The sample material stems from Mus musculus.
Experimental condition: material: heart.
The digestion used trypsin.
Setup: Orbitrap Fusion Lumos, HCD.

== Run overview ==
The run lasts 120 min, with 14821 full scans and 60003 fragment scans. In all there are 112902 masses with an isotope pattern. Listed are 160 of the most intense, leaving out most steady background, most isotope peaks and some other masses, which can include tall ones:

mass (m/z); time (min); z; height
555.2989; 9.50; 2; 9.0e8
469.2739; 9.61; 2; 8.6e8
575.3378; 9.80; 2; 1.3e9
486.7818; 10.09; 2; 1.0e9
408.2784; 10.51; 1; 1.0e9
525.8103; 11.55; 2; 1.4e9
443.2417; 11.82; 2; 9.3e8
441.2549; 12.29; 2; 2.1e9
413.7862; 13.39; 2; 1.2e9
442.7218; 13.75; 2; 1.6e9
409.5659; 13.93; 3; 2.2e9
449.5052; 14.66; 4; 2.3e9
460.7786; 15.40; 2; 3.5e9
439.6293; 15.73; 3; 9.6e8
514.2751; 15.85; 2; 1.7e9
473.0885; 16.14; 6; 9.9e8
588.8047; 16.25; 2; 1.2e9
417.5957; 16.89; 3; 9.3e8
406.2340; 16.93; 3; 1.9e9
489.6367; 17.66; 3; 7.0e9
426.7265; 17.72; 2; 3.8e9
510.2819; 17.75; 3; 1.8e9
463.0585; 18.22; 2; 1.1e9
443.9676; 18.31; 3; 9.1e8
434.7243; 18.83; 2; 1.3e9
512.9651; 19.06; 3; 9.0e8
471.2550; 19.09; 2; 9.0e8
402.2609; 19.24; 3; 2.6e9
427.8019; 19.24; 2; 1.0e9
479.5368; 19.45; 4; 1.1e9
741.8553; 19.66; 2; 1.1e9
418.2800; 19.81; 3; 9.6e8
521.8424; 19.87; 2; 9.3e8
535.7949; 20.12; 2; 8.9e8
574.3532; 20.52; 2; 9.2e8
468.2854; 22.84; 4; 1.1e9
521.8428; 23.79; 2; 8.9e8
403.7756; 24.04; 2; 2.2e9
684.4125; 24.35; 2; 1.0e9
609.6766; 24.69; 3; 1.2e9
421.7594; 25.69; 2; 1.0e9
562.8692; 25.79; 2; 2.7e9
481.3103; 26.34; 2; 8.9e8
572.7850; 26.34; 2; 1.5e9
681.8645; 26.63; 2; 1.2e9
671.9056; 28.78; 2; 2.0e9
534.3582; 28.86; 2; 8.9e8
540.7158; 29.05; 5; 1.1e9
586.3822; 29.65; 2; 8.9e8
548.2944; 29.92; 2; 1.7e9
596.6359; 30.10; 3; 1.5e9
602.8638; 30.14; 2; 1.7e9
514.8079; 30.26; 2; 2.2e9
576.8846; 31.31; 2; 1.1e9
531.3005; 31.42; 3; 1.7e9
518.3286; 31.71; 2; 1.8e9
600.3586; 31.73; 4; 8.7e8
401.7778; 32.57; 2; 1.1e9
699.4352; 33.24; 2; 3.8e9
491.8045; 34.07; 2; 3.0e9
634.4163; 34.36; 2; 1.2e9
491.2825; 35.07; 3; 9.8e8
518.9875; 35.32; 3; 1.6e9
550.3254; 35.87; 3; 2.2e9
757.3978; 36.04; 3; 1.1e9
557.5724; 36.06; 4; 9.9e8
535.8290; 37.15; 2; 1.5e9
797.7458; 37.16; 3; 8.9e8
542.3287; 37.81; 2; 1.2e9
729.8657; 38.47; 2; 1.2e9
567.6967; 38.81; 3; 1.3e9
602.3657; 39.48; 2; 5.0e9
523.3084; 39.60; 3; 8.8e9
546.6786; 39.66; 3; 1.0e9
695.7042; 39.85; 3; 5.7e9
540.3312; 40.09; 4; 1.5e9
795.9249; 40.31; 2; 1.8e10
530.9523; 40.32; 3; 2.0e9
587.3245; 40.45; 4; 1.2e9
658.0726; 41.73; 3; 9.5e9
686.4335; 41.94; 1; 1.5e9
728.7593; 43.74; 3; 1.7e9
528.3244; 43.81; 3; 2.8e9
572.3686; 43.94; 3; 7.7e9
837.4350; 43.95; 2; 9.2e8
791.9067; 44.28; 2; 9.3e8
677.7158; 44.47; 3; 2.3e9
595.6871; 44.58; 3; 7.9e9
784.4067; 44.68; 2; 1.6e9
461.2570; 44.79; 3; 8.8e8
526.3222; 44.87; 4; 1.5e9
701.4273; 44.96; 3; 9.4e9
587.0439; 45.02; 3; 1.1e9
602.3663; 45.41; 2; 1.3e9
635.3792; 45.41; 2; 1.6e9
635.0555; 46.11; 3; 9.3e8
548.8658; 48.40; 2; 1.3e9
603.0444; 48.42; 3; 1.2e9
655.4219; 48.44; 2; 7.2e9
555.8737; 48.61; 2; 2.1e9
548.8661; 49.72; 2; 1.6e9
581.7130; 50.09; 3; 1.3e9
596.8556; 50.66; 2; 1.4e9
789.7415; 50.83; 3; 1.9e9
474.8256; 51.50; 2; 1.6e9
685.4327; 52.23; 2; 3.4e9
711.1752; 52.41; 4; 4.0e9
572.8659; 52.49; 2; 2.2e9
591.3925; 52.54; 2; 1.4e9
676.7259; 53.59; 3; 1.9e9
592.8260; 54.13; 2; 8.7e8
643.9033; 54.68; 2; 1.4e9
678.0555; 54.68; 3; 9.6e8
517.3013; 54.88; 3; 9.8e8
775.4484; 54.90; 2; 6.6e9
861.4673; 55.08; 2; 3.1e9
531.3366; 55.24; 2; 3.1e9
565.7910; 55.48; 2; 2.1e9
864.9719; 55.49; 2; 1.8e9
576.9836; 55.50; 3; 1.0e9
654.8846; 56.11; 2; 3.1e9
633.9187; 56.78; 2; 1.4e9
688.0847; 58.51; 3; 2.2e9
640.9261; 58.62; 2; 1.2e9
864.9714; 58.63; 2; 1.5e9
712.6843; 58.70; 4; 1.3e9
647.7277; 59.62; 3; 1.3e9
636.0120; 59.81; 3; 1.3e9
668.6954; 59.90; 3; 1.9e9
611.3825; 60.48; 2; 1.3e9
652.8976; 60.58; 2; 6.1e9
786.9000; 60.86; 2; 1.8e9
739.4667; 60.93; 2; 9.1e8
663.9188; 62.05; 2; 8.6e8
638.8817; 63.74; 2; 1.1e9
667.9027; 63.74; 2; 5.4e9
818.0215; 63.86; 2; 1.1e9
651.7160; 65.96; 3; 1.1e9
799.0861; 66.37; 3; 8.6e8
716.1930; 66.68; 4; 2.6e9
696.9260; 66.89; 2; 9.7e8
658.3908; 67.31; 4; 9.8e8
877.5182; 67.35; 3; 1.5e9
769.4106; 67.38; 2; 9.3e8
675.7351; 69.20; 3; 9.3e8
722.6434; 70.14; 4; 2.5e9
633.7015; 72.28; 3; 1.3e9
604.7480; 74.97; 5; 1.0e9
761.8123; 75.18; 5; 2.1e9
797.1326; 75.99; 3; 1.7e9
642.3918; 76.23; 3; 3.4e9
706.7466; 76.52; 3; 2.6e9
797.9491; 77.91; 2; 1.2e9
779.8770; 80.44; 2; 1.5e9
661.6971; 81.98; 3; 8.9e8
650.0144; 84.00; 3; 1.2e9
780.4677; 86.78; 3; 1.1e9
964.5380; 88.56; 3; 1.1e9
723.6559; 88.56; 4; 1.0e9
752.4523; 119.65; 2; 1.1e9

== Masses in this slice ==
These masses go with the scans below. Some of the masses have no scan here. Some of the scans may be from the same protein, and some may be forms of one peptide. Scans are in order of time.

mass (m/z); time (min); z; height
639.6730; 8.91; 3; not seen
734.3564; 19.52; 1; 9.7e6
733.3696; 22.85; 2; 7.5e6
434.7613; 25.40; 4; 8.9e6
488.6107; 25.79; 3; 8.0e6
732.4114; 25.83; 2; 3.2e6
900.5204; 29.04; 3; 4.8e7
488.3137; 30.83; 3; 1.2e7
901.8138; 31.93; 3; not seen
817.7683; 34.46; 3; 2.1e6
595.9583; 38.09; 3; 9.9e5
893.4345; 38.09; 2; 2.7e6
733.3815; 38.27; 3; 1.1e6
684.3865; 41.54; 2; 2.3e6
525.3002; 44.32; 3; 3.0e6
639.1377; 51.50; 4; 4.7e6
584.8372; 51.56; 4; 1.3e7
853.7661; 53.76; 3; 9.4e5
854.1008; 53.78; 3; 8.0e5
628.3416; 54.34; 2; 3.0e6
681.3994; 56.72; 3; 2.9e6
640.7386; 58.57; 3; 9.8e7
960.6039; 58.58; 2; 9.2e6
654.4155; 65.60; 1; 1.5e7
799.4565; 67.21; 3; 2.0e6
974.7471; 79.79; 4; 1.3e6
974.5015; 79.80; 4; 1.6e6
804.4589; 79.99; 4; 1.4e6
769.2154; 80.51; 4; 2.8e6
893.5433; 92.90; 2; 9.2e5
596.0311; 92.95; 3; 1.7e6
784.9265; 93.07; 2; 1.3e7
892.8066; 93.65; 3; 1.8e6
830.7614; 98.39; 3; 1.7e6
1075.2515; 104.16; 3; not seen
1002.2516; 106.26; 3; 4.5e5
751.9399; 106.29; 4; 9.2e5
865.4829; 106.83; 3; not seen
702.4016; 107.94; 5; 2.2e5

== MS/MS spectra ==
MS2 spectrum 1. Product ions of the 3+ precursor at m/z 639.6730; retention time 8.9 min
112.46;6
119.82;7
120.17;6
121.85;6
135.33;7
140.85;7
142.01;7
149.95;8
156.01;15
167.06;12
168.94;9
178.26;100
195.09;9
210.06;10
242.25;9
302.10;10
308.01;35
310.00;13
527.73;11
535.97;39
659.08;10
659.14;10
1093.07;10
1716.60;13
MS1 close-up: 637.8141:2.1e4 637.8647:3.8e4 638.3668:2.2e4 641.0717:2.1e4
Suggested sequence: no confident match

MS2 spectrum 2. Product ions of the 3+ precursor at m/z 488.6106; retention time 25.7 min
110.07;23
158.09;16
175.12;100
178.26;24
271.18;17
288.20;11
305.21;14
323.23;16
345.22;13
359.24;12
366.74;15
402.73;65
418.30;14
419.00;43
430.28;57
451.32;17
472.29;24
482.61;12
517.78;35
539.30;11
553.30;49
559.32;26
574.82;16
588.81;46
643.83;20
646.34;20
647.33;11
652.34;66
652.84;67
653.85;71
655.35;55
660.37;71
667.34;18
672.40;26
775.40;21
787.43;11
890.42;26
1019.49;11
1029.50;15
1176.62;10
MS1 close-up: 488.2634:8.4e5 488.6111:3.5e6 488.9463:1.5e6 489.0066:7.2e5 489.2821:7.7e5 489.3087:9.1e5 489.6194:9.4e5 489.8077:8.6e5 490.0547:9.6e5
Suggested sequence: [TMTpro]-LRDDTEAAIR, 99%
Peak assignments: y1-NH3+ = 158.09, y1+ = 175.12, y2-NH3+ = 271.18, y2+ = 288.20, tag ion = 305.21, b3++ = 345.22, y3+ = 359.24, b4++ = 402.73, b1+ = 418.30, y4+ = 430.28, prec-H2O+++ = 482.61, b6++ = 517.78, b7++ = 553.30, y5+ = 559.32, b8++ = 588.81, y6+ = 660.37, b3-NH3+ = 672.40, y7+ = 775.40, b4-NH3+ = 787.43, y8+ = 890.42, y9-NH3+ = 1029.50, b8+ = 1176.62

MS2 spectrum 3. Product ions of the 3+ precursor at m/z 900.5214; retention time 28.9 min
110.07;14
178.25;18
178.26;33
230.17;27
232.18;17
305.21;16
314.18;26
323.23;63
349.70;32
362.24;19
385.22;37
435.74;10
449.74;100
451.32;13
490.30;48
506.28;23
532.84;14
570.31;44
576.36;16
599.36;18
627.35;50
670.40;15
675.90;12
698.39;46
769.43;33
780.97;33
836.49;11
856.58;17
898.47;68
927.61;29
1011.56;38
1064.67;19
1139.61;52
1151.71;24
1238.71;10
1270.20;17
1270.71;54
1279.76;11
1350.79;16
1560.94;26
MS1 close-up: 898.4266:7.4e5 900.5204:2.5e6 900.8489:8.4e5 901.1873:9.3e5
Suggested sequence: unassigned

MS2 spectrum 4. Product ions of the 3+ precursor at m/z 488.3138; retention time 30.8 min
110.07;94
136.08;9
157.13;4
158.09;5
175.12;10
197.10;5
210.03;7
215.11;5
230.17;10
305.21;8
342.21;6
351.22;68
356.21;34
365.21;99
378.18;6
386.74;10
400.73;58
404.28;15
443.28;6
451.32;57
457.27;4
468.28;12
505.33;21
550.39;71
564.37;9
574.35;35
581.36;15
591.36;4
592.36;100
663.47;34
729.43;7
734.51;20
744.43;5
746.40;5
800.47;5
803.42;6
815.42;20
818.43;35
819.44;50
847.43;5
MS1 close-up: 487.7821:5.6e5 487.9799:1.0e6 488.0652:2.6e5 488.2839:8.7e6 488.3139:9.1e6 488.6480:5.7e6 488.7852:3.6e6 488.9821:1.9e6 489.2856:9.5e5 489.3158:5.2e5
Suggested sequence: [TMTpro]-VTSHAIVK[TMTpro], 99%
Peak assignments: imm(H) = 110.07, tag ion = 305.21, b4-H2O++ = 356.21, b4++ = 365.21, b5++ = 400.73, b1+ = 404.28, y1+ = 451.32, b6++ = 457.27, b2+ = 505.33, y2+ = 550.39, a3+ = 564.37, b3-H2O+ = 574.35, b3+ = 592.36, y3+ = 663.47, b4+ = 729.43, y4+ = 734.51, b5+ = 800.47

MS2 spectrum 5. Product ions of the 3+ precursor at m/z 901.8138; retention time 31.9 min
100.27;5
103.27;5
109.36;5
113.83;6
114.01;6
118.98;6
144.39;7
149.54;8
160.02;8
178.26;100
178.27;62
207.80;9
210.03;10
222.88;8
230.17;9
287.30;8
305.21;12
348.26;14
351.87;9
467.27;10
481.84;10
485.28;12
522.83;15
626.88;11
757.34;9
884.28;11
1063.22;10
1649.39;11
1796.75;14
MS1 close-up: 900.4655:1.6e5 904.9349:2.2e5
Suggested sequence: unknown

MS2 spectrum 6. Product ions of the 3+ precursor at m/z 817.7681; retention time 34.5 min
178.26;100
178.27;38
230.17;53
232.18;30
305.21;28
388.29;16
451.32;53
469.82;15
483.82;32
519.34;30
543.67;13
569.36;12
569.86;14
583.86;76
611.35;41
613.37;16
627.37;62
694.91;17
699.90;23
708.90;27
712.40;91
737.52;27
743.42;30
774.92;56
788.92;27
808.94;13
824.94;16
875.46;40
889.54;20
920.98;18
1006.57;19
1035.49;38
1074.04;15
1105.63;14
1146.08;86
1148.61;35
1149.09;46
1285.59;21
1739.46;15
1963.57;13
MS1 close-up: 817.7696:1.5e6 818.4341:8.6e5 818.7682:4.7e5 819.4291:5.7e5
Suggested sequence: [TMTpro]-K[TMTpro]TQAESYC[Carbamidomethyl]YTC[Carbamidomethyl]K[TMTpro], 99%
Peak assignments: tag ion = 305.21, y1+ = 451.32, b3++ = 483.82, b4++ = 519.34, b5++ = 583.86, y2+ = 611.35, b6++ = 627.37, b7-H2O++ = 699.90, b7++ = 708.90, y3+ = 712.40, b1+ = 737.52, b8++ = 788.92, y4+ = 875.46, b10++ = 920.98, y5+ = 1035.49, y7+ = 1285.59

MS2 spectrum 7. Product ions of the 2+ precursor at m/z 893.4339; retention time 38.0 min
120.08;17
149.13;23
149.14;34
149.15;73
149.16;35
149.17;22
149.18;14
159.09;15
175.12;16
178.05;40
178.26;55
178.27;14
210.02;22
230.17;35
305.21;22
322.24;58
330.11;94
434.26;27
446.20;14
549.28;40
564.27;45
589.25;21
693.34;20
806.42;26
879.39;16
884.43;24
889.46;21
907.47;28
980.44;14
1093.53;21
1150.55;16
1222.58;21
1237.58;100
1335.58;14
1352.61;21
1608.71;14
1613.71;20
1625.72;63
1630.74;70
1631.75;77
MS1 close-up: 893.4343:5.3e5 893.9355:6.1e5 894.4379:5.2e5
Suggested sequence: [TMTpro]-EDSGITWETNSSR, 99%
Peak assignments: imm(W) = 159.09, y1+ = 175.12, tag ion = 305.21, b1+ = 434.26, y4-NH3+ = 446.20, b2+ = 549.28, y5+ = 564.27, b4+ = 693.34, b5+ = 806.42, y7+ = 879.39, prec-H2O++ = 884.43, b6-H2O+ = 889.46, b6+ = 907.47, y8+ = 980.44, y10+ = 1150.55, b8+ = 1222.58, y11+ = 1237.58, y12-NH3+ = 1335.58, y12+ = 1352.61

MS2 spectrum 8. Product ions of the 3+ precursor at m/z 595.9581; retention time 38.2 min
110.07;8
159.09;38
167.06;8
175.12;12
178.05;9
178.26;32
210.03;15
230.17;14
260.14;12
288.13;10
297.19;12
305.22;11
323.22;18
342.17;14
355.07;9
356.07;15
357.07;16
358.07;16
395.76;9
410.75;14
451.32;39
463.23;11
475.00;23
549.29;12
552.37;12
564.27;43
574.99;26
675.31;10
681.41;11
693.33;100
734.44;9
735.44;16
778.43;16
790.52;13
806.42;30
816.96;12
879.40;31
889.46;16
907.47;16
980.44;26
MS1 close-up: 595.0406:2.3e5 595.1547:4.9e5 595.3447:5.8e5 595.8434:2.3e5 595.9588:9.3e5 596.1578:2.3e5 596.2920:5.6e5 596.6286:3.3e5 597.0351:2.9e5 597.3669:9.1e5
The same neutral mass as scan 7, in a different charge state and at about the same time. Shared peaks include scan 7's b2+, b4+, b5+, b6+, y1+, y5+, y7+ and y8+.
Suggested sequence: [TMTpro]-EDSGITWETNSSR, 99%
Peak assignments: imm(W) = 159.09, y1+ = 175.12, internal TW-CO = 260.14, internal TW = 288.13, tag ion = 305.22, y4+ = 463.23, b2+ = 549.29, y5+ = 564.27, y6-H2O+ = 675.31, b4+ = 693.33, a5+ = 778.43, b5+ = 806.42, y7+ = 879.40, b6-H2O+ = 889.46, b6+ = 907.47, y8+ = 980.44

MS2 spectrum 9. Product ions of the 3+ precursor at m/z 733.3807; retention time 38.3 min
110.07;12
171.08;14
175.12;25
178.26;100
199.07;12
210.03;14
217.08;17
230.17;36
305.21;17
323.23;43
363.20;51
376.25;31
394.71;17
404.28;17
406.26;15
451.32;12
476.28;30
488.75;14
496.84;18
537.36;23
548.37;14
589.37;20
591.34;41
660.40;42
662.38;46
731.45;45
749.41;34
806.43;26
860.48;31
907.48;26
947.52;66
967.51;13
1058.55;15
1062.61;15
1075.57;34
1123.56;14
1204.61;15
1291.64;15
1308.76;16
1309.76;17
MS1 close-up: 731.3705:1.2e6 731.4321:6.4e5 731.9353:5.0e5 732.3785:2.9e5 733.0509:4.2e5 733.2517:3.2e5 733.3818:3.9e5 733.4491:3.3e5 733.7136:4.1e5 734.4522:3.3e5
Suggested sequence: [TMTpro]-ATNASGTSEQSEAALISTR, 99%
Peak assignments: y1+ = 175.12, internal SE-H2O = 199.07, internal SE = 217.08, tag ion = 305.21, y3+ = 363.20, b1+ = 376.25, y4+ = 476.28, y5+ = 589.37, b3+ = 591.34, y6+ = 660.40, b4+ = 662.38, y7+ = 731.45, b5+ = 749.41, b6+ = 806.43, y8+ = 860.48, b7+ = 907.48, y9+ = 947.52, y10-NH3+ = 1058.55, y10+ = 1075.57, b9+ = 1123.56, y11+ = 1204.61, y12+ = 1291.64

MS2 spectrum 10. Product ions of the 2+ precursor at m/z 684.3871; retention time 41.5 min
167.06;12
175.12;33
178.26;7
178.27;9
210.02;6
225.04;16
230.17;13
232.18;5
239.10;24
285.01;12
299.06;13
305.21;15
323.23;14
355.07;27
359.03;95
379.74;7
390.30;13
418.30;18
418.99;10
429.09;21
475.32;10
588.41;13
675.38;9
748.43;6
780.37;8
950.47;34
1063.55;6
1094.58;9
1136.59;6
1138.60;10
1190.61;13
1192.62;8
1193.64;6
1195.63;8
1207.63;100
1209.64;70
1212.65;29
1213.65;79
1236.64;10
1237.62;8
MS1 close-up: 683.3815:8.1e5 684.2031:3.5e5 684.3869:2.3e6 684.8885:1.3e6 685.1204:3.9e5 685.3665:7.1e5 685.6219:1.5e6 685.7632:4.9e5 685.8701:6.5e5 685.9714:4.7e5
Suggested sequence: [TMTpro]-LGIC[Carbamidomethyl]TSSAVR, 99%
Peak assignments: y1+ = 175.12, tag ion = 305.21, a1+ = 390.30, b1+ = 418.30, b2+ = 475.32, b3+ = 588.41, prec-H2O++ = 675.38, b4+ = 748.43, y7+ = 780.37, y9+ = 950.47, b8+ = 1094.58, b9+ = 1193.64

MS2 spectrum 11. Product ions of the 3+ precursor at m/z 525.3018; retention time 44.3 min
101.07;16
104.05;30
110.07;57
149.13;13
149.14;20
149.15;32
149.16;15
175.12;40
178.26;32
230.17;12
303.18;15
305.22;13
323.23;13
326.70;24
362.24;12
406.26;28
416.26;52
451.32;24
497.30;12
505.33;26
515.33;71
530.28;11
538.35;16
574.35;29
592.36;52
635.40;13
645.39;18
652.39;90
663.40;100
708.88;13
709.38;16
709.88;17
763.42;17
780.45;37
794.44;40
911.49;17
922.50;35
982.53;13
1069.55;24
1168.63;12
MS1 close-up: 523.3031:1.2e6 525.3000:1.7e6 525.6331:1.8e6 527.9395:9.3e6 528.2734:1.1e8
Suggested sequence: [TMTpro]-TVSAMQHVLQR, 99%
Peak assignments: imm(Q) = 101.07, imm(M) = 104.05, imm(H) = 110.07, y1+ = 175.12, y2+ = 303.18, tag ion = 305.22, y5++ = 326.70, b1+ = 406.26, y3+ = 416.26, b2+ = 505.33, y4+ = 515.33, b7++ = 530.28, b3-H2O+ = 574.35, b3+ = 592.36, a4+ = 635.40, b4-H2O+ = 645.39, y5+ = 652.39, b4+ = 663.40, y6-NH3+ = 763.42, y6+ = 780.45, b5+ = 794.44, y7+ = 911.49, b6+ = 922.50, y8+ = 982.53, y9+ = 1069.55, y10+ = 1168.63

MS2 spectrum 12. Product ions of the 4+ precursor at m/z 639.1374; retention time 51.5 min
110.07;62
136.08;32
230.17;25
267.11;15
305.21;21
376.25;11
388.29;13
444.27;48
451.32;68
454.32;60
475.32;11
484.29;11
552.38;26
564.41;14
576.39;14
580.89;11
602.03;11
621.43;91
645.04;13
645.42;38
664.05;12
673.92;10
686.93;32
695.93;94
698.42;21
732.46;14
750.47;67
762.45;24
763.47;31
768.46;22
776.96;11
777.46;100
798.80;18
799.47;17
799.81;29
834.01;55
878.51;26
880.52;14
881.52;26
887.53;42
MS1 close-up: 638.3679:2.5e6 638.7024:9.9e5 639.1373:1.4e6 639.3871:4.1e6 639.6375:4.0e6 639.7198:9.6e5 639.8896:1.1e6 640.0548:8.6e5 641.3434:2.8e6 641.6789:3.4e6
Suggested sequence: [TMTpro]-AVK[TMTpro]PVGETYIHEGLK[TMTpro], 99%
Peak assignments: imm(H) = 110.07, imm(Y) = 136.08, internal HE = 267.11, tag ion = 305.21, b1+ = 376.25, y5++ = 444.27, y1+ = 451.32, b3++ = 454.32, b2+ = 475.32, b5++ = 552.38, y2+ = 564.41, b6++ = 580.89, b11+++ = 602.03, y3+ = 621.43, b12+++ = 645.04, b7++ = 645.42, b13+++ = 664.05, b8-H2O++ = 686.93, b8++ = 695.93, y4-H2O+ = 732.46, y4+ = 750.47, b9-H2O++ = 768.46, b9++ = 777.46, b10++ = 834.01, y5+ = 887.53

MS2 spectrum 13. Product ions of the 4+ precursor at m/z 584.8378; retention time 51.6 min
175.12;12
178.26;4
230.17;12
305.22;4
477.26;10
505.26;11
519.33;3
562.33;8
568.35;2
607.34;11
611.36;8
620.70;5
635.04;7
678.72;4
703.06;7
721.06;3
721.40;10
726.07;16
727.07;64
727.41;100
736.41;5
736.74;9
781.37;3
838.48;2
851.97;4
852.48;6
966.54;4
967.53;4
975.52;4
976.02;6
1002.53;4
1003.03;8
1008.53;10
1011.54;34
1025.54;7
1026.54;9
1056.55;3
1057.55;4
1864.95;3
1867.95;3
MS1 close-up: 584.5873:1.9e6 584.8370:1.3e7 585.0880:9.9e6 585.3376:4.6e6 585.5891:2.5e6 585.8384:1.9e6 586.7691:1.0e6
Suggested sequence: [TMTpro]-GDVK[TMTpro]DK[TMTpro]FEAMQR, 99%
Peak assignments: y1+ = 175.12, tag ion = 305.22, b2+ = 477.26, y4+ = 505.26, b6+++ = 519.33, b5++ = 562.33, b7+++ = 568.35, y7++ = 607.34, b8+++ = 611.36, y10+++ = 620.70, b9+++ = 635.04, b10+++ = 678.72, y6+ = 781.37

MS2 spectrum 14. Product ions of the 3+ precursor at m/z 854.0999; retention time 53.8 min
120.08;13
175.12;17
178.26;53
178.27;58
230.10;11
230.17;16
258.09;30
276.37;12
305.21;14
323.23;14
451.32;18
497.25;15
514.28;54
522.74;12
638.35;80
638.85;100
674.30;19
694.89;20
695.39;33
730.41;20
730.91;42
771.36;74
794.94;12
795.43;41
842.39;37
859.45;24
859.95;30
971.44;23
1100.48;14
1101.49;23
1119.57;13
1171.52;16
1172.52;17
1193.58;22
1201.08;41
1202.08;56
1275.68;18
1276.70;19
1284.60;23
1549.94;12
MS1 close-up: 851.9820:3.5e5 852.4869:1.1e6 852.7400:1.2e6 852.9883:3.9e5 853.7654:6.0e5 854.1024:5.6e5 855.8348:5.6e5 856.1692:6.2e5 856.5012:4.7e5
Suggested sequence: [TMTpro]-IRESIQEDLAEEAPC[Carbamidomethyl]PQGGR as its M+1 isotope, 90%
Peak assignments: y1+ = 175.12, tag ion = 305.21, y5-NH3+ = 497.25, y5+ = 514.28, b8++ = 638.35, b8++ isotope = 638.85, y6+ = 674.30, b9++ = 694.89, b9++ isotope = 695.39, b10++ = 730.41, b10++ isotope = 730.91, y7+ = 771.36, b11++ = 794.94, y8+ = 842.39, b12++ = 859.45, b12++ isotope = 859.95, y9+ = 971.44, y10+ = 1100.48, y10+ isotope = 1101.49, y11+ = 1171.52, y11+ isotope = 1172.52, b8+ = 1275.68, b8+ isotope = 1276.70, y12+ = 1284.60

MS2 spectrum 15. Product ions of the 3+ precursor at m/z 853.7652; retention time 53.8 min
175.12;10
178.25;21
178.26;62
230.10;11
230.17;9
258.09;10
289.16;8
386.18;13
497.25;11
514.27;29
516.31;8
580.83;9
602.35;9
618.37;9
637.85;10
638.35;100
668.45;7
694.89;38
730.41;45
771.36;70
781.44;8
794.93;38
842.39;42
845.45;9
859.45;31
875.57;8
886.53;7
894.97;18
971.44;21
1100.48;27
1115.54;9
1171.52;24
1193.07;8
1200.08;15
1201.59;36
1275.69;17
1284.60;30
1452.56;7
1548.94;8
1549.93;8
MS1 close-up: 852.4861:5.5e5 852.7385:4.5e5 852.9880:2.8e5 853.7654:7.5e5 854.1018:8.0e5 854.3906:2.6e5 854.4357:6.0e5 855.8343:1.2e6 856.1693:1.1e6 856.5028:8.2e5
Suggested sequence: [TMTpro]-IRESIQEDLAEEAPC[Carbamidomethyl]PQGGR, 99%
Peak assignments: y1+ = 175.12, internal PC[Carbamidomethyl]-CO = 230.10, internal PC[Carbamidomethyl] = 258.09, y3+ = 289.16, y7++ = 386.18, y5-NH3+ = 497.25, y5+ = 514.27, b6++ = 516.31, b7++ = 580.83, b8++ = 638.35, b9++ = 694.89, b10++ = 730.41, y7+ = 771.36, b11++ = 794.93, y8+ = 842.39, b12++ = 859.45, b5-NH3+ = 886.53, b13++ = 894.97, y9+ = 971.44, y10+ = 1100.48, y11+ = 1171.52, b8+ = 1275.69, y12+ = 1284.60

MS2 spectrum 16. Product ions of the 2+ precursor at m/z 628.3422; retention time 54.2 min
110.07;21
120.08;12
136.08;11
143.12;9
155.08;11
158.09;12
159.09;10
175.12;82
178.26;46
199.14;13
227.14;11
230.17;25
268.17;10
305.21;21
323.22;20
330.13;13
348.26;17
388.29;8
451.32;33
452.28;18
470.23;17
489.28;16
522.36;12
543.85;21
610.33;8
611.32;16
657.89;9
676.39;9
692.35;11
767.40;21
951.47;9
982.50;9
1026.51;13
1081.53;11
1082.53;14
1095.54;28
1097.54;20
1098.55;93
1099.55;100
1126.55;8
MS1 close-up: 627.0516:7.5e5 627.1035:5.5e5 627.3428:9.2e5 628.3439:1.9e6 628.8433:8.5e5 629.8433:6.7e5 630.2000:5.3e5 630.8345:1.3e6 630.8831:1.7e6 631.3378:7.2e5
Suggested sequence: [TMTpro]-FWEQSVR, 99%
Peak assignments: imm(F) = 120.08, y1-NH3+ = 158.09, imm(W) = 159.09, y1+ = 175.12, tag ion = 305.21, b1+ = 452.28, y4+ = 489.28, b3+ = 767.40, b5+ = 982.50

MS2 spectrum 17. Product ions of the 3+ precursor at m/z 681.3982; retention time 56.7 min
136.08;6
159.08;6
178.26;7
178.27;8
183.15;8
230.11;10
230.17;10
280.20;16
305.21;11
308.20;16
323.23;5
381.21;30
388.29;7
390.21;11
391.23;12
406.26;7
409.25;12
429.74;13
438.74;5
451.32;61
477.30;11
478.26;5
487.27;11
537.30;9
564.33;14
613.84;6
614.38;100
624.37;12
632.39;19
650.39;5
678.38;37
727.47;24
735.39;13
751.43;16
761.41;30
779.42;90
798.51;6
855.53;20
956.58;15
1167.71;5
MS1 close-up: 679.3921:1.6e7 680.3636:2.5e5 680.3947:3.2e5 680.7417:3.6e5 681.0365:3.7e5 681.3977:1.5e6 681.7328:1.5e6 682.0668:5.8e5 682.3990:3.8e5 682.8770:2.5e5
Suggested sequence: [TMTpro]-TASNTPPITGAIYK[TMTpro], 99%
Peak assignments: imm(Y) = 136.08, internal AS = 159.08, internal TGA = 230.11, tag ion = 305.21, internal PPI = 308.20, b1+ = 406.26, internal TPPI = 409.25, y1+ = 451.32, b2+ = 477.30, internal PPITGA = 537.30, b3+ = 564.33, y2+ = 614.38, y9++ = 632.39, a4+ = 650.39, b4+ = 678.38, y3+ = 727.47, a5+ = 751.43, b5-H2O+ = 761.41, b5+ = 779.42, y4+ = 798.51, y5+ = 855.53, y6+ = 956.58

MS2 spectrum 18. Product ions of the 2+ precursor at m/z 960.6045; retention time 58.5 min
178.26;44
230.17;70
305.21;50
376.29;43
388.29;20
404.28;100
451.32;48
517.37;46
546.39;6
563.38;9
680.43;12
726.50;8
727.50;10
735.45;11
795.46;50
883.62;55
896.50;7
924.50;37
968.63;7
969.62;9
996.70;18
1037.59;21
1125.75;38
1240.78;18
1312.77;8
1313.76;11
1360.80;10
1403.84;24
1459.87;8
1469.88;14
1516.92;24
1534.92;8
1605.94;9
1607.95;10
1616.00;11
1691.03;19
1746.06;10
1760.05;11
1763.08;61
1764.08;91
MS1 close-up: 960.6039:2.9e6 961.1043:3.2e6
Suggested sequence: [TMTpro]-YLVDEIK[TMTpro]K[TMTpro], 99%
Peak assignments: tag ion = 305.21, y1+ = 451.32, y4++ = 563.38, b3+ = 680.43, b7++ = 735.45, b4+ = 795.46, y2+ = 883.62, a5+ = 896.50, b5+ = 924.50, y3+ = 996.70, b6+ = 1037.59, y4+ = 1125.75, y5+ = 1240.78, b7+ = 1469.88

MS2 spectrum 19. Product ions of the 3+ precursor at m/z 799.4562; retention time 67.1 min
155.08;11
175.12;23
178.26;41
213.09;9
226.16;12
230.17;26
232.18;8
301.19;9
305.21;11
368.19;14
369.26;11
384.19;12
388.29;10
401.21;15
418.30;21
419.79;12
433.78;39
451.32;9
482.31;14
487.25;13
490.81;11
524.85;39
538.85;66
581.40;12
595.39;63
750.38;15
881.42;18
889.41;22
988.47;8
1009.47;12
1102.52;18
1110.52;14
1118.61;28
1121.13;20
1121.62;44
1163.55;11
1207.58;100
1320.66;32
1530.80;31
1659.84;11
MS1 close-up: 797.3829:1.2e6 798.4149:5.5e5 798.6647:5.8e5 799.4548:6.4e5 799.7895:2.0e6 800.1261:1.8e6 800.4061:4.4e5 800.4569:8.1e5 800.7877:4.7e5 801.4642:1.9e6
Suggested sequence: [TMTpro]-K[TMTpro]EPILPTQMTFTPER, 99%
Peak assignments: y1+ = 175.12, tag ion = 305.21, b1++ = 369.26, y3-NH3+ = 384.19, y3+ = 401.21, b2++ = 433.78, b3++ = 482.31, b4++ = 538.85, b5++ = 595.39, y6+ = 750.38, y7+ = 881.42, y8+ = 1009.47, y9+ = 1110.52, y10+ = 1207.58, y11+ = 1320.66, y13+ = 1530.80, y14+ = 1659.84

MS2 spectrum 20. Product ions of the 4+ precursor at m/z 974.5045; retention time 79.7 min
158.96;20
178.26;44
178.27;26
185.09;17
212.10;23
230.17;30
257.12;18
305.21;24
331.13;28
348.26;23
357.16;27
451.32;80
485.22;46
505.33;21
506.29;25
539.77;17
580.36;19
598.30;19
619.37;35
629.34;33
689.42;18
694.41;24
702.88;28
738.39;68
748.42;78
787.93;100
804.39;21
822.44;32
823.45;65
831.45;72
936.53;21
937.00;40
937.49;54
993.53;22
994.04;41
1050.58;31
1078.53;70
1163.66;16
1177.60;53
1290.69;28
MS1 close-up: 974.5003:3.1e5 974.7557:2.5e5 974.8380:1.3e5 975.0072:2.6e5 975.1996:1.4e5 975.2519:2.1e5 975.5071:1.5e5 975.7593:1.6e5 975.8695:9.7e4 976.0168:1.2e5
Suggested sequence: [TMTpro]-NSLESQDVLTNQEDGPSISESPVLNIENEK[TMTpro] as its M+1 isotope, 85%
Peak assignments: tag ion = 305.21, internal SQD = 331.13, y1+ = 451.32, b2+ = 506.29, y2+ = 580.36, b3+ = 619.37, y3+ = 694.41, b4+ = 748.42, y4+ = 823.45, y5+ = 936.53, y6+ = 1050.58, b7+ = 1078.53, y7+ = 1163.66, b8+ = 1177.60, b9+ = 1290.69

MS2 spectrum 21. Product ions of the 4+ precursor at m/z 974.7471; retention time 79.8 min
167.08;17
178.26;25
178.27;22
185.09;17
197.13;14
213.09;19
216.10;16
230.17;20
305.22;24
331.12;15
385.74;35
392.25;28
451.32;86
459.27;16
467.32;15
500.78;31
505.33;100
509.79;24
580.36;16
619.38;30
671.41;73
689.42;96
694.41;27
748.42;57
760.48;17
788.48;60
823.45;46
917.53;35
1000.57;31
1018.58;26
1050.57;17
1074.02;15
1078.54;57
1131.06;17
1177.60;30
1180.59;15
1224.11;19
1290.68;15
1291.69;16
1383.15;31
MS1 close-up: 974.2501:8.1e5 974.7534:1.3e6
Suggested sequence: [TMTpro]-NSLESQDVLTN[Deamidated]QEDGPSISESPVLNIENEK[TMTpro] as its M+1 isotope, 60%; [TMTpro]-NSLESQDVLTNQ[Deamidated]EDGPSISESPVLNIENEK[TMTpro] as its M+1 isotope, 15%; [TMTpro]-NSLESQDVLTNQEDGPSISESPVLNIENEK[TMTpro] as its M+2 isotope, 10%
Deamidation and a 13C precursor both add about 1 Da.
Peak assignments for the first candidate: tag ion = 305.22, internal SQD = 331.12, y1+ = 451.32, y2+ = 580.36, b3+ = 619.38, y3+ = 694.41, b4+ = 748.42, y4+ = 823.45, y6+ = 1050.57, b7+ = 1078.54, b8+ = 1177.60, b9+ = 1290.68, b9+ isotope = 1291.69

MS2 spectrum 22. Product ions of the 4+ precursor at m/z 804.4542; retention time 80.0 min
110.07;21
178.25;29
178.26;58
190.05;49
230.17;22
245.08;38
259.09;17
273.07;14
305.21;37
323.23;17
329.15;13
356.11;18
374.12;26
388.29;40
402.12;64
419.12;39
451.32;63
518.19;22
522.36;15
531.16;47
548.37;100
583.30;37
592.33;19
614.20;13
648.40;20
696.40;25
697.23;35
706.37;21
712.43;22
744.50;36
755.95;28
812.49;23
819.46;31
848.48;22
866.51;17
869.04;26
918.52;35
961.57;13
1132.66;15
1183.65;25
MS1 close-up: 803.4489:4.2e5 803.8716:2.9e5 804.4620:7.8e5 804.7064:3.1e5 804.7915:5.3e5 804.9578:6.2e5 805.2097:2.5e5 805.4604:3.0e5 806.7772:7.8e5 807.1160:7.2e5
Suggested sequence: [Acetyl]-M[Oxidation]NDVSQK[TMTpro]AEILLSSC[Carbamidomethyl]K[TMTpro]PVPK[TMTpro], 99%
Peak assignments: b1+ = 190.05, tag ion = 305.21, internal NDV = 329.15, b3+ = 419.12, y1+ = 451.32, b4+ = 518.19, y2+ = 548.37, b7++ = 583.30, internal SQK[TMTpro] = 648.40, y7++ = 712.43, y4+ = 744.50, y8++ = 755.95, y9++ = 812.49, y10++ = 869.04

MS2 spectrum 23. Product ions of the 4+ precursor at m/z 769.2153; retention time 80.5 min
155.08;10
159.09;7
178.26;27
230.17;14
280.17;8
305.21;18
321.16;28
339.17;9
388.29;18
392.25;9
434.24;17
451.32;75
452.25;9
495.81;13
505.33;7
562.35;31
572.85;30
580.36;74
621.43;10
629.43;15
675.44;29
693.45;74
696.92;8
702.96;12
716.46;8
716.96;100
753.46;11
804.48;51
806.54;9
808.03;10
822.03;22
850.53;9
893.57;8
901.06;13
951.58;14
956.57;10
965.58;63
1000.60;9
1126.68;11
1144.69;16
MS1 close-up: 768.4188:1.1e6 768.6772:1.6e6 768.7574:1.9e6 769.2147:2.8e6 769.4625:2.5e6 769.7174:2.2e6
Suggested sequence: [TMTpro]-SLGIEPVK[TMTpro]PIGTEPGPSILEK[TMTpro], 99%
Peak assignments: internal PG = 155.08, tag ion = 305.21, internal PGPS = 339.17, b1+ = 392.25, y1+ = 451.32, internal PGPSI = 452.25, y6++ = 495.81, b2+ = 505.33, b3+ = 562.35, y8++ = 572.85, y2+ = 580.36, internal PVK[TMTpro] = 629.43, b4+ = 675.44, y3+ = 693.45, b8++ = 716.96, b5+ = 804.48, y4+ = 806.54, b10++ = 822.03, b11++ = 850.53, y5+ = 893.57, b12++ = 901.06, b13-H2O++ = 956.57, b13++ = 965.58, b7+ = 1000.60, y8-H2O+ = 1126.68, y8+ = 1144.69

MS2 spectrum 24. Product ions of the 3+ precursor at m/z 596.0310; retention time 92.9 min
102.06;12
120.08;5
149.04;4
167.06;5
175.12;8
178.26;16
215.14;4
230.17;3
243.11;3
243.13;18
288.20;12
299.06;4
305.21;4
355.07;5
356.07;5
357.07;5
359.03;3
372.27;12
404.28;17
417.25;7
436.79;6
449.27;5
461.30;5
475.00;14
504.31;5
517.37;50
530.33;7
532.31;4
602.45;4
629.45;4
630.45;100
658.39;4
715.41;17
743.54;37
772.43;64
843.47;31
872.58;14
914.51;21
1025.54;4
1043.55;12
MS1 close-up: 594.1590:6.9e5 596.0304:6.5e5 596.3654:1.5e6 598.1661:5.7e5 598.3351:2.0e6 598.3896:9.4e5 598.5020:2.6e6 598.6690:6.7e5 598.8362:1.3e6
Suggested sequence: [TMTpro]-VLILEAAGGQIELR, 99%
Peak assignments: imm(E) = 102.06, y1+ = 175.12, internal LE-CO = 215.14, internal GGQ = 243.11, internal LE = 243.13, y2+ = 288.20, tag ion = 305.21, b1+ = 404.28, y3+ = 417.25, b2+ = 517.37, y4+ = 530.33, a3+ = 602.45, b3+ = 630.45, y5+ = 658.39, y6+ = 715.41, b4+ = 743.54, y7+ = 772.43, y8+ = 843.47, b5+ = 872.58, y9+ = 914.51, y10-H2O+ = 1025.54, y10+ = 1043.55

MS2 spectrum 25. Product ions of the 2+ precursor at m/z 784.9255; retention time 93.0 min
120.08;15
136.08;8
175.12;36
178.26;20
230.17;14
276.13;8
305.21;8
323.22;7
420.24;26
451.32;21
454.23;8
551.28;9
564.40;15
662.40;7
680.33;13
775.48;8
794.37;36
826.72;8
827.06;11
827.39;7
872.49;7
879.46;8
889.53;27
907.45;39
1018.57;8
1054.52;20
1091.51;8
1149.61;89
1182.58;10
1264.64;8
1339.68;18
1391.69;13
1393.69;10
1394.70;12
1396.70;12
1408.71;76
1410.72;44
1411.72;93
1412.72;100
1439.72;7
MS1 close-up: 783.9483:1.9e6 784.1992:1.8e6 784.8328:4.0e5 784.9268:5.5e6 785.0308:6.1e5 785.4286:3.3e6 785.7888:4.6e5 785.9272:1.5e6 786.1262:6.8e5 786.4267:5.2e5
Suggested sequence: [TMTpro]-DMENLFQLVR, 99%
Peak assignments: imm(F) = 120.08, y1+ = 175.12, tag ion = 305.21, b1+ = 420.24, b2+ = 551.28, y5+ = 662.40, b3+ = 680.33, y6+ = 775.48, b4+ = 794.37, y7-NH3+ = 872.49, a5+ = 879.46, y7+ = 889.53, b5+ = 907.45, y8+ = 1018.57, b6+ = 1054.52, y9+ = 1149.61, b7+ = 1182.58

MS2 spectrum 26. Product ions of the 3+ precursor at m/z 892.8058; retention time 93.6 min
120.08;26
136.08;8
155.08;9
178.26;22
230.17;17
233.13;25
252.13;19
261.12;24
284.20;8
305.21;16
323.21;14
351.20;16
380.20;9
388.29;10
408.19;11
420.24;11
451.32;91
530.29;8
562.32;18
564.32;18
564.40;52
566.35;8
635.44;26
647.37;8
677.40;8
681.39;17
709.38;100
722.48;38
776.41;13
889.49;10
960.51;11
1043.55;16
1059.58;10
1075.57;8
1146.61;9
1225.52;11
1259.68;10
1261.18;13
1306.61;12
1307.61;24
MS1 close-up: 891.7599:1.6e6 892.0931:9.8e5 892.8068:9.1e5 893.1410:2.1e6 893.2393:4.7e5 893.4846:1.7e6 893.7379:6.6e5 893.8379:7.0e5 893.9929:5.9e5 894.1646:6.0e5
Suggested sequence: IGIVGGC[Carbamidomethyl]QEYTGAPYFAGISALK[TMTpro], 90%
Peak assignments: imm(F) = 120.08, imm(Y) = 136.08, b3+ = 284.20, tag ion = 305.21, internal PYF = 408.19, y1+ = 451.32, y2+ = 564.40, y3+ = 635.44, y4+ = 722.48, b13+ = 1306.61

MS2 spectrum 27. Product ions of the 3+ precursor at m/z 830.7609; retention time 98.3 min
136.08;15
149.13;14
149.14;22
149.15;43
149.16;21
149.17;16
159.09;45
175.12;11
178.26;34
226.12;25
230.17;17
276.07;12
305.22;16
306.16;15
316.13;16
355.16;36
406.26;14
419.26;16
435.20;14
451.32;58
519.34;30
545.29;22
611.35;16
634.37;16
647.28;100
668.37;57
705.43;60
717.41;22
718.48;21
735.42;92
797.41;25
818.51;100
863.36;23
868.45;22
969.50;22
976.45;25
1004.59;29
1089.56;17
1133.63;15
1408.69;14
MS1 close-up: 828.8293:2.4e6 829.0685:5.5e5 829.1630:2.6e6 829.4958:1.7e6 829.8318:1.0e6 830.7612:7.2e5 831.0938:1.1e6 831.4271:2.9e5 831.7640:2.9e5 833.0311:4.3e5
Suggested sequence: [TMTpro]-TLWLWEC[Carbamidomethyl]DITAEGC[Carbamidomethyl]K[TMTpro], 99%
Peak assignments: imm(W) = 159.09, internal C[Carbamidomethyl]D = 276.07, tag ion = 305.22, internal WE = 316.13, b1+ = 406.26, y1+ = 451.32, b2+ = 519.34, y2+ = 611.35, y3+ = 668.37, b3+ = 705.43, y4+ = 797.41, b4+ = 818.51, y5+ = 868.45, y6+ = 969.50, b5+ = 1004.59, b6+ = 1133.63, b8+ = 1408.69
Probably co-isolated: [TMTpro]-EVTTPQELEALITDPDEMR [z=3] - y1+ = 175.12, y2+ = 306.16, y3+ = 435.20, b3+ = 634.37, y5+ = 647.28, b4+ = 735.42, y7+ = 863.36

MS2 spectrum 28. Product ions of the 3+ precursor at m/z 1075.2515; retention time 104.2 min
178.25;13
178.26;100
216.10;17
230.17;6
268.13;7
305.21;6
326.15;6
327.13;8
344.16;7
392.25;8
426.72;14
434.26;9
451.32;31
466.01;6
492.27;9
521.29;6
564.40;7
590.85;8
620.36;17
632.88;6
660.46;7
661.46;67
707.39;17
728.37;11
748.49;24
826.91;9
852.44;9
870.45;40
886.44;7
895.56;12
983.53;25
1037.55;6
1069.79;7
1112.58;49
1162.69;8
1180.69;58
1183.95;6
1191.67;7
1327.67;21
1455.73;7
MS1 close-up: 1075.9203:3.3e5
Suggested sequence: [TMTpro]-ESVSYLESQQNTFLIPTSFSPLK[TMTpro], 99%
Peak assignments: internal SQ = 216.10, tag ion = 305.21, internal SQQ-H2O = 326.15, internal SQQ = 344.16, b1+ = 434.26, y1+ = 451.32, b2+ = 521.29, y2+ = 564.40, y8++ = 590.85, b3+ = 620.36, y3+ = 661.46, b4+ = 707.39, y4+ = 748.49, b5-H2O+ = 852.44, b5+ = 870.45, y5+ = 895.56, b6+ = 983.53, b7+ = 1112.58, y8-H2O+ = 1162.69, y8+ = 1180.69, b9+ = 1327.67, b10+ = 1455.73

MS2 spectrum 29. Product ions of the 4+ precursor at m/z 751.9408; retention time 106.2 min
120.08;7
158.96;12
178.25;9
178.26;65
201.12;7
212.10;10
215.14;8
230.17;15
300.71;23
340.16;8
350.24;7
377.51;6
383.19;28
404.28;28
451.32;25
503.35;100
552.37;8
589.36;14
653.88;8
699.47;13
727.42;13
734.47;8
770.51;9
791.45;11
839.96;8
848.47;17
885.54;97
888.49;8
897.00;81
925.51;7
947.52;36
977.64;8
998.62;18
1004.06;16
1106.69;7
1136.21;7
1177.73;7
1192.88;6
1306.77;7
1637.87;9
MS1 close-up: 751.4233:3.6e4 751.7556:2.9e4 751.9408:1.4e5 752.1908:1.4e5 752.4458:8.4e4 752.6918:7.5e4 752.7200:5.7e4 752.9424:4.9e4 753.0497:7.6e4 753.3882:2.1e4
Suggested sequence: [TMTpro]-VVPVADIITPNQFEAELLSGRK[TMTpro], 99%
Peak assignments: imm(F) = 120.08, internal LS = 201.12, internal PN = 212.10, internal IT = 215.14, internal PNQ = 340.16, internal PVAD = 383.19, b1+ = 404.28, y1+ = 451.32, b2+ = 503.35, y8++ = 589.36, y9++ = 653.88, b4+ = 699.47, y10++ = 727.42, b5+ = 770.51, y11++ = 791.45, y12-NH3++ = 839.96, y12++ = 848.47, b6+ = 885.54, y13-NH3++ = 888.49, y13++ = 897.00, y14++ = 947.52, y6+ = 977.64, b7+ = 998.62, y15++ = 1004.06, y7+ = 1106.69, y8+ = 1177.73, y9+ = 1306.77

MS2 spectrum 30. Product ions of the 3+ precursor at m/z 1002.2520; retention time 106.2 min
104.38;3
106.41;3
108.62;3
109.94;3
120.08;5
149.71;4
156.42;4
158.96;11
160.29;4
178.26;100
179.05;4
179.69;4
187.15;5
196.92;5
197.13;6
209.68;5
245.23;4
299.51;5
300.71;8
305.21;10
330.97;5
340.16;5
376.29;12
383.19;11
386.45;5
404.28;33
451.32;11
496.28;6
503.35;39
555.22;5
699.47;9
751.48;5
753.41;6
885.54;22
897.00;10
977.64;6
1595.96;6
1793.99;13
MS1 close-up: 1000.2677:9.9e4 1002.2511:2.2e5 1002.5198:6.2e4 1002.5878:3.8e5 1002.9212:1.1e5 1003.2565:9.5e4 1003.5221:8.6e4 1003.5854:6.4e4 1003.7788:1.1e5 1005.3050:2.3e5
Same neutral mass as scan 29, at another charge and at about the same time. The peaks in common include that scan's b1+, b2+, b4+, b6+, y1+, y6+ and y13++.
Suggested sequence: [TMTpro]-VVPVADIITPNQFEAELLSGRK[TMTpro], 90%
Peak assignments: imm(F) = 120.08, tag ion = 305.21, internal PNQ = 340.16, a1+ = 376.29, internal PVAD = 383.19, b1+ = 404.28, y1+ = 451.32, internal PVADI = 496.28, b2+ = 503.35, b4+ = 699.47, y4+ = 751.48, b6+ = 885.54, y13++ = 897.00, y6+ = 977.64

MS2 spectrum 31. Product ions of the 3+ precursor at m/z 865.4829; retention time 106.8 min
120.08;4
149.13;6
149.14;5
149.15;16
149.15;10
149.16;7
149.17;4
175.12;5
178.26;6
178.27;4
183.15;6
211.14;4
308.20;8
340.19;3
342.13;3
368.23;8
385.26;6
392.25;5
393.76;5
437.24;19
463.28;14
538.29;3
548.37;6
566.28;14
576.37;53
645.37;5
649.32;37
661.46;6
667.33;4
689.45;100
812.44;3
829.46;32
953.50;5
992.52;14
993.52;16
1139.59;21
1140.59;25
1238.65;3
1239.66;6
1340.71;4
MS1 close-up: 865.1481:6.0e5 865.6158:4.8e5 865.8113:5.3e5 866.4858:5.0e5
Suggested sequence: no peptide assigned
Some peaks fit a peptide that may have been co-isolated: [TMTpro]-SALIPPLEETVFYPSPYPIR [z=3] - y1+ = 175.12, y3+ = 385.26, b2+ = 463.28, b3+ = 576.37, y5+ = 645.37, b4+ = 689.45, y7+ = 829.46, y8+ = 992.52, y9+ = 1139.59, y10+ = 1238.65

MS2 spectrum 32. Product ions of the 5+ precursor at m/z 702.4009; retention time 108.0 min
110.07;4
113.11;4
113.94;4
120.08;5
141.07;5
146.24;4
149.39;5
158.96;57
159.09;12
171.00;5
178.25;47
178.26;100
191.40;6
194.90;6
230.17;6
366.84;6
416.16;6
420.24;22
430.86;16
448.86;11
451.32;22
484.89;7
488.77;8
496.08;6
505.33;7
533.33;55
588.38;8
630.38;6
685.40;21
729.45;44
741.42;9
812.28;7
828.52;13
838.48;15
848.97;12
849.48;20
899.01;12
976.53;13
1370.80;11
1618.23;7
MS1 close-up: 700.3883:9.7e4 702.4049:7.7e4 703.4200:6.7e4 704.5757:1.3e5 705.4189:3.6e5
Suggested sequence: [TMTpro]-DIPVVIDADGLWLVAQQPALIHSYHK[TMTpro] as its M+1 isotope, 85%
Peak assignments: imm(H) = 110.07, imm(W) = 159.09, b1+ = 420.24, y1+ = 451.32, a2+ = 505.33, b2+ = 533.33, y2+ = 588.38, b3+ = 630.38, y9++ = 685.40, b4+ = 729.45, b5+ = 828.52, y4+ = 838.48, y12++ = 848.97, y12++ isotope = 849.48

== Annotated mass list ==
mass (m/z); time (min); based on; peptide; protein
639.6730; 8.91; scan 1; not assigned; -
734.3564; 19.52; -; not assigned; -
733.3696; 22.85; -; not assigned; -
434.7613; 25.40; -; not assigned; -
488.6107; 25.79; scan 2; [TMTpro]-LRDDTEAAIR; Nefm
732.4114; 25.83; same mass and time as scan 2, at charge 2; [TMTpro]-LRDDTEAAIR; Nefm
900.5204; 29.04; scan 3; not assigned; -
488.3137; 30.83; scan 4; [TMTpro]-VTSHAIVK[TMTpro]; Nefm
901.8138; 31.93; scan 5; not assigned; -
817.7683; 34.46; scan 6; [TMTpro]-K[TMTpro]TQAESYC[Carbamidomethyl]YTC[Carbamidomethyl]K[TMTpro]; Cmya5
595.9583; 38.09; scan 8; [TMTpro]-EDSGITWETNSSR; Cmya5
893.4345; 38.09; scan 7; [TMTpro]-EDSGITWETNSSR; Cmya5
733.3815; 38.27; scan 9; [TMTpro]-ATNASGTSEQSEAALISTR; Cmya5
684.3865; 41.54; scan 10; [TMTpro]-LGIC[Carbamidomethyl]TSSAVR; Cmya5
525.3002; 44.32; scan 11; [TMTpro]-TVSAMQHVLQR; Pdxk
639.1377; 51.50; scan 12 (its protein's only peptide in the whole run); [TMTpro]-AVK[TMTpro]PVGETYIHEGLK[TMTpro]; Antxr2 (rests on one peptide)
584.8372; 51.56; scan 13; [TMTpro]-GDVK[TMTpro]DK[TMTpro]FEAMQR; Nexn
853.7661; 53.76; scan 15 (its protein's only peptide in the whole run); [TMTpro]-IRESIQEDLAEEAPC[Carbamidomethyl]PQGGR; Inppl1 (rests on one peptide)
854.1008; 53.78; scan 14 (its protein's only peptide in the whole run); [TMTpro]-IRESIQEDLAEEAPC[Carbamidomethyl]PQGGR as its M+1 isotope; Inppl1 (rests on one peptide)
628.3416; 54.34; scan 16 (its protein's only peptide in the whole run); [TMTpro]-FWEQSVR; Gba1 (rests on one peptide)
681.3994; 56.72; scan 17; [TMTpro]-TASNTPPITGAIYK[TMTpro]; Cmya5
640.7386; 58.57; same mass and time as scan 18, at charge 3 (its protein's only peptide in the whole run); [TMTpro]-YLVDEIK[TMTpro]K[TMTpro]; Gadl1 (rests on one peptide)
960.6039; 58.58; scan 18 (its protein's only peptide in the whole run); [TMTpro]-YLVDEIK[TMTpro]K[TMTpro]; Gadl1 (rests on one peptide)
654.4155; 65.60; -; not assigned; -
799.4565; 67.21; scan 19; [TMTpro]-K[TMTpro]EPILPTQMTFTPER; Cmya5
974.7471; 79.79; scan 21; [TMTpro]-NSLESQDVLTN[Deamidated]QEDGPSISESPVLNIENEK[TMTpro] as its M+1 isotope (uncertain); Cmya5
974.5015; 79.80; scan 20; [TMTpro]-NSLESQDVLTNQEDGPSISESPVLNIENEK[TMTpro] as its M+1 isotope; Cmya5
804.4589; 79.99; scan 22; [Acetyl]-M[Oxidation]NDVSQK[TMTpro]AEILLSSC[Carbamidomethyl]K[TMTpro]PVPK[TMTpro]; Nexn
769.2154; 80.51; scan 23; [TMTpro]-SLGIEPVK[TMTpro]PIGTEPGPSILEK[TMTpro]; Cmya5
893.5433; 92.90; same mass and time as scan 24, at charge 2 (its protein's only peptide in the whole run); [TMTpro]-VLILEAAGGQIELR; Endog (rests on one peptide)
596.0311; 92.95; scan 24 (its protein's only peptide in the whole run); [TMTpro]-VLILEAAGGQIELR; Endog (rests on one peptide)
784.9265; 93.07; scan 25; [TMTpro]-DMENLFQLVR; Naxd
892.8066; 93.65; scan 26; IGIVGGC[Carbamidomethyl]QEYTGAPYFAGISALK[TMTpro]; Naxd
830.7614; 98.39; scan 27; [TMTpro]-TLWLWEC[Carbamidomethyl]DITAEGC[Carbamidomethyl]K[TMTpro]; Rnh1
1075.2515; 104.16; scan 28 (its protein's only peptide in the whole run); [TMTpro]-ESVSYLESQQNTFLIPTSFSPLK[TMTpro]; Nipsnap3b (rests on one peptide)
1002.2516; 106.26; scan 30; [TMTpro]-VVPVADIITPNQFEAELLSGRK[TMTpro]; Pdxk
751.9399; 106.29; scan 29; [TMTpro]-VVPVADIITPNQFEAELLSGRK[TMTpro]; Pdxk
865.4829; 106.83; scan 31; not assigned; -
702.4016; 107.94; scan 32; [TMTpro]-DIPVVIDADGLWLVAQQPALIHSYHK[TMTpro] as its M+1 isotope; Naxd

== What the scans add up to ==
- Scans 2 and 4: 2 peptides of Neurofilament medium polypeptide (Nefm, P08553). These scans cover residues 193-202 and 835-842 of its 848 residues.
- Scans 6, 7, 8, 9, 10, 17, 19, 20, 21 and 23: 8 peptides of Cardiomyopathy-associated protein 5 (Cmya5, Q70KF4). These scans cover residues 79-91, 154-183, 197-210, 779-793, 1705-1725, 3176-3187, 3548-3566 and 3629-3638 of its 3739 residues.
- Scans 11, 29 and 30: 2 peptides of Pyridoxal kinase (Pdxk, Q8K183). These scans cover residues 140-161 and 259-269 of its 312 residues.
- Scans 13 and 22: 2 peptides of Nexilin (Nexn, A0A0G2JEX1). These scans cover residues 1-20 and 29-40 of its 671 residues.
- Scans 25, 26 and 32: 3 peptides of ATP-dependent (S)-NAD(P)H-hydrate dehydratase (Naxd, Q9CZ42). These scans cover residues 45-54, 72-94 and 171-196 of its 343 residues.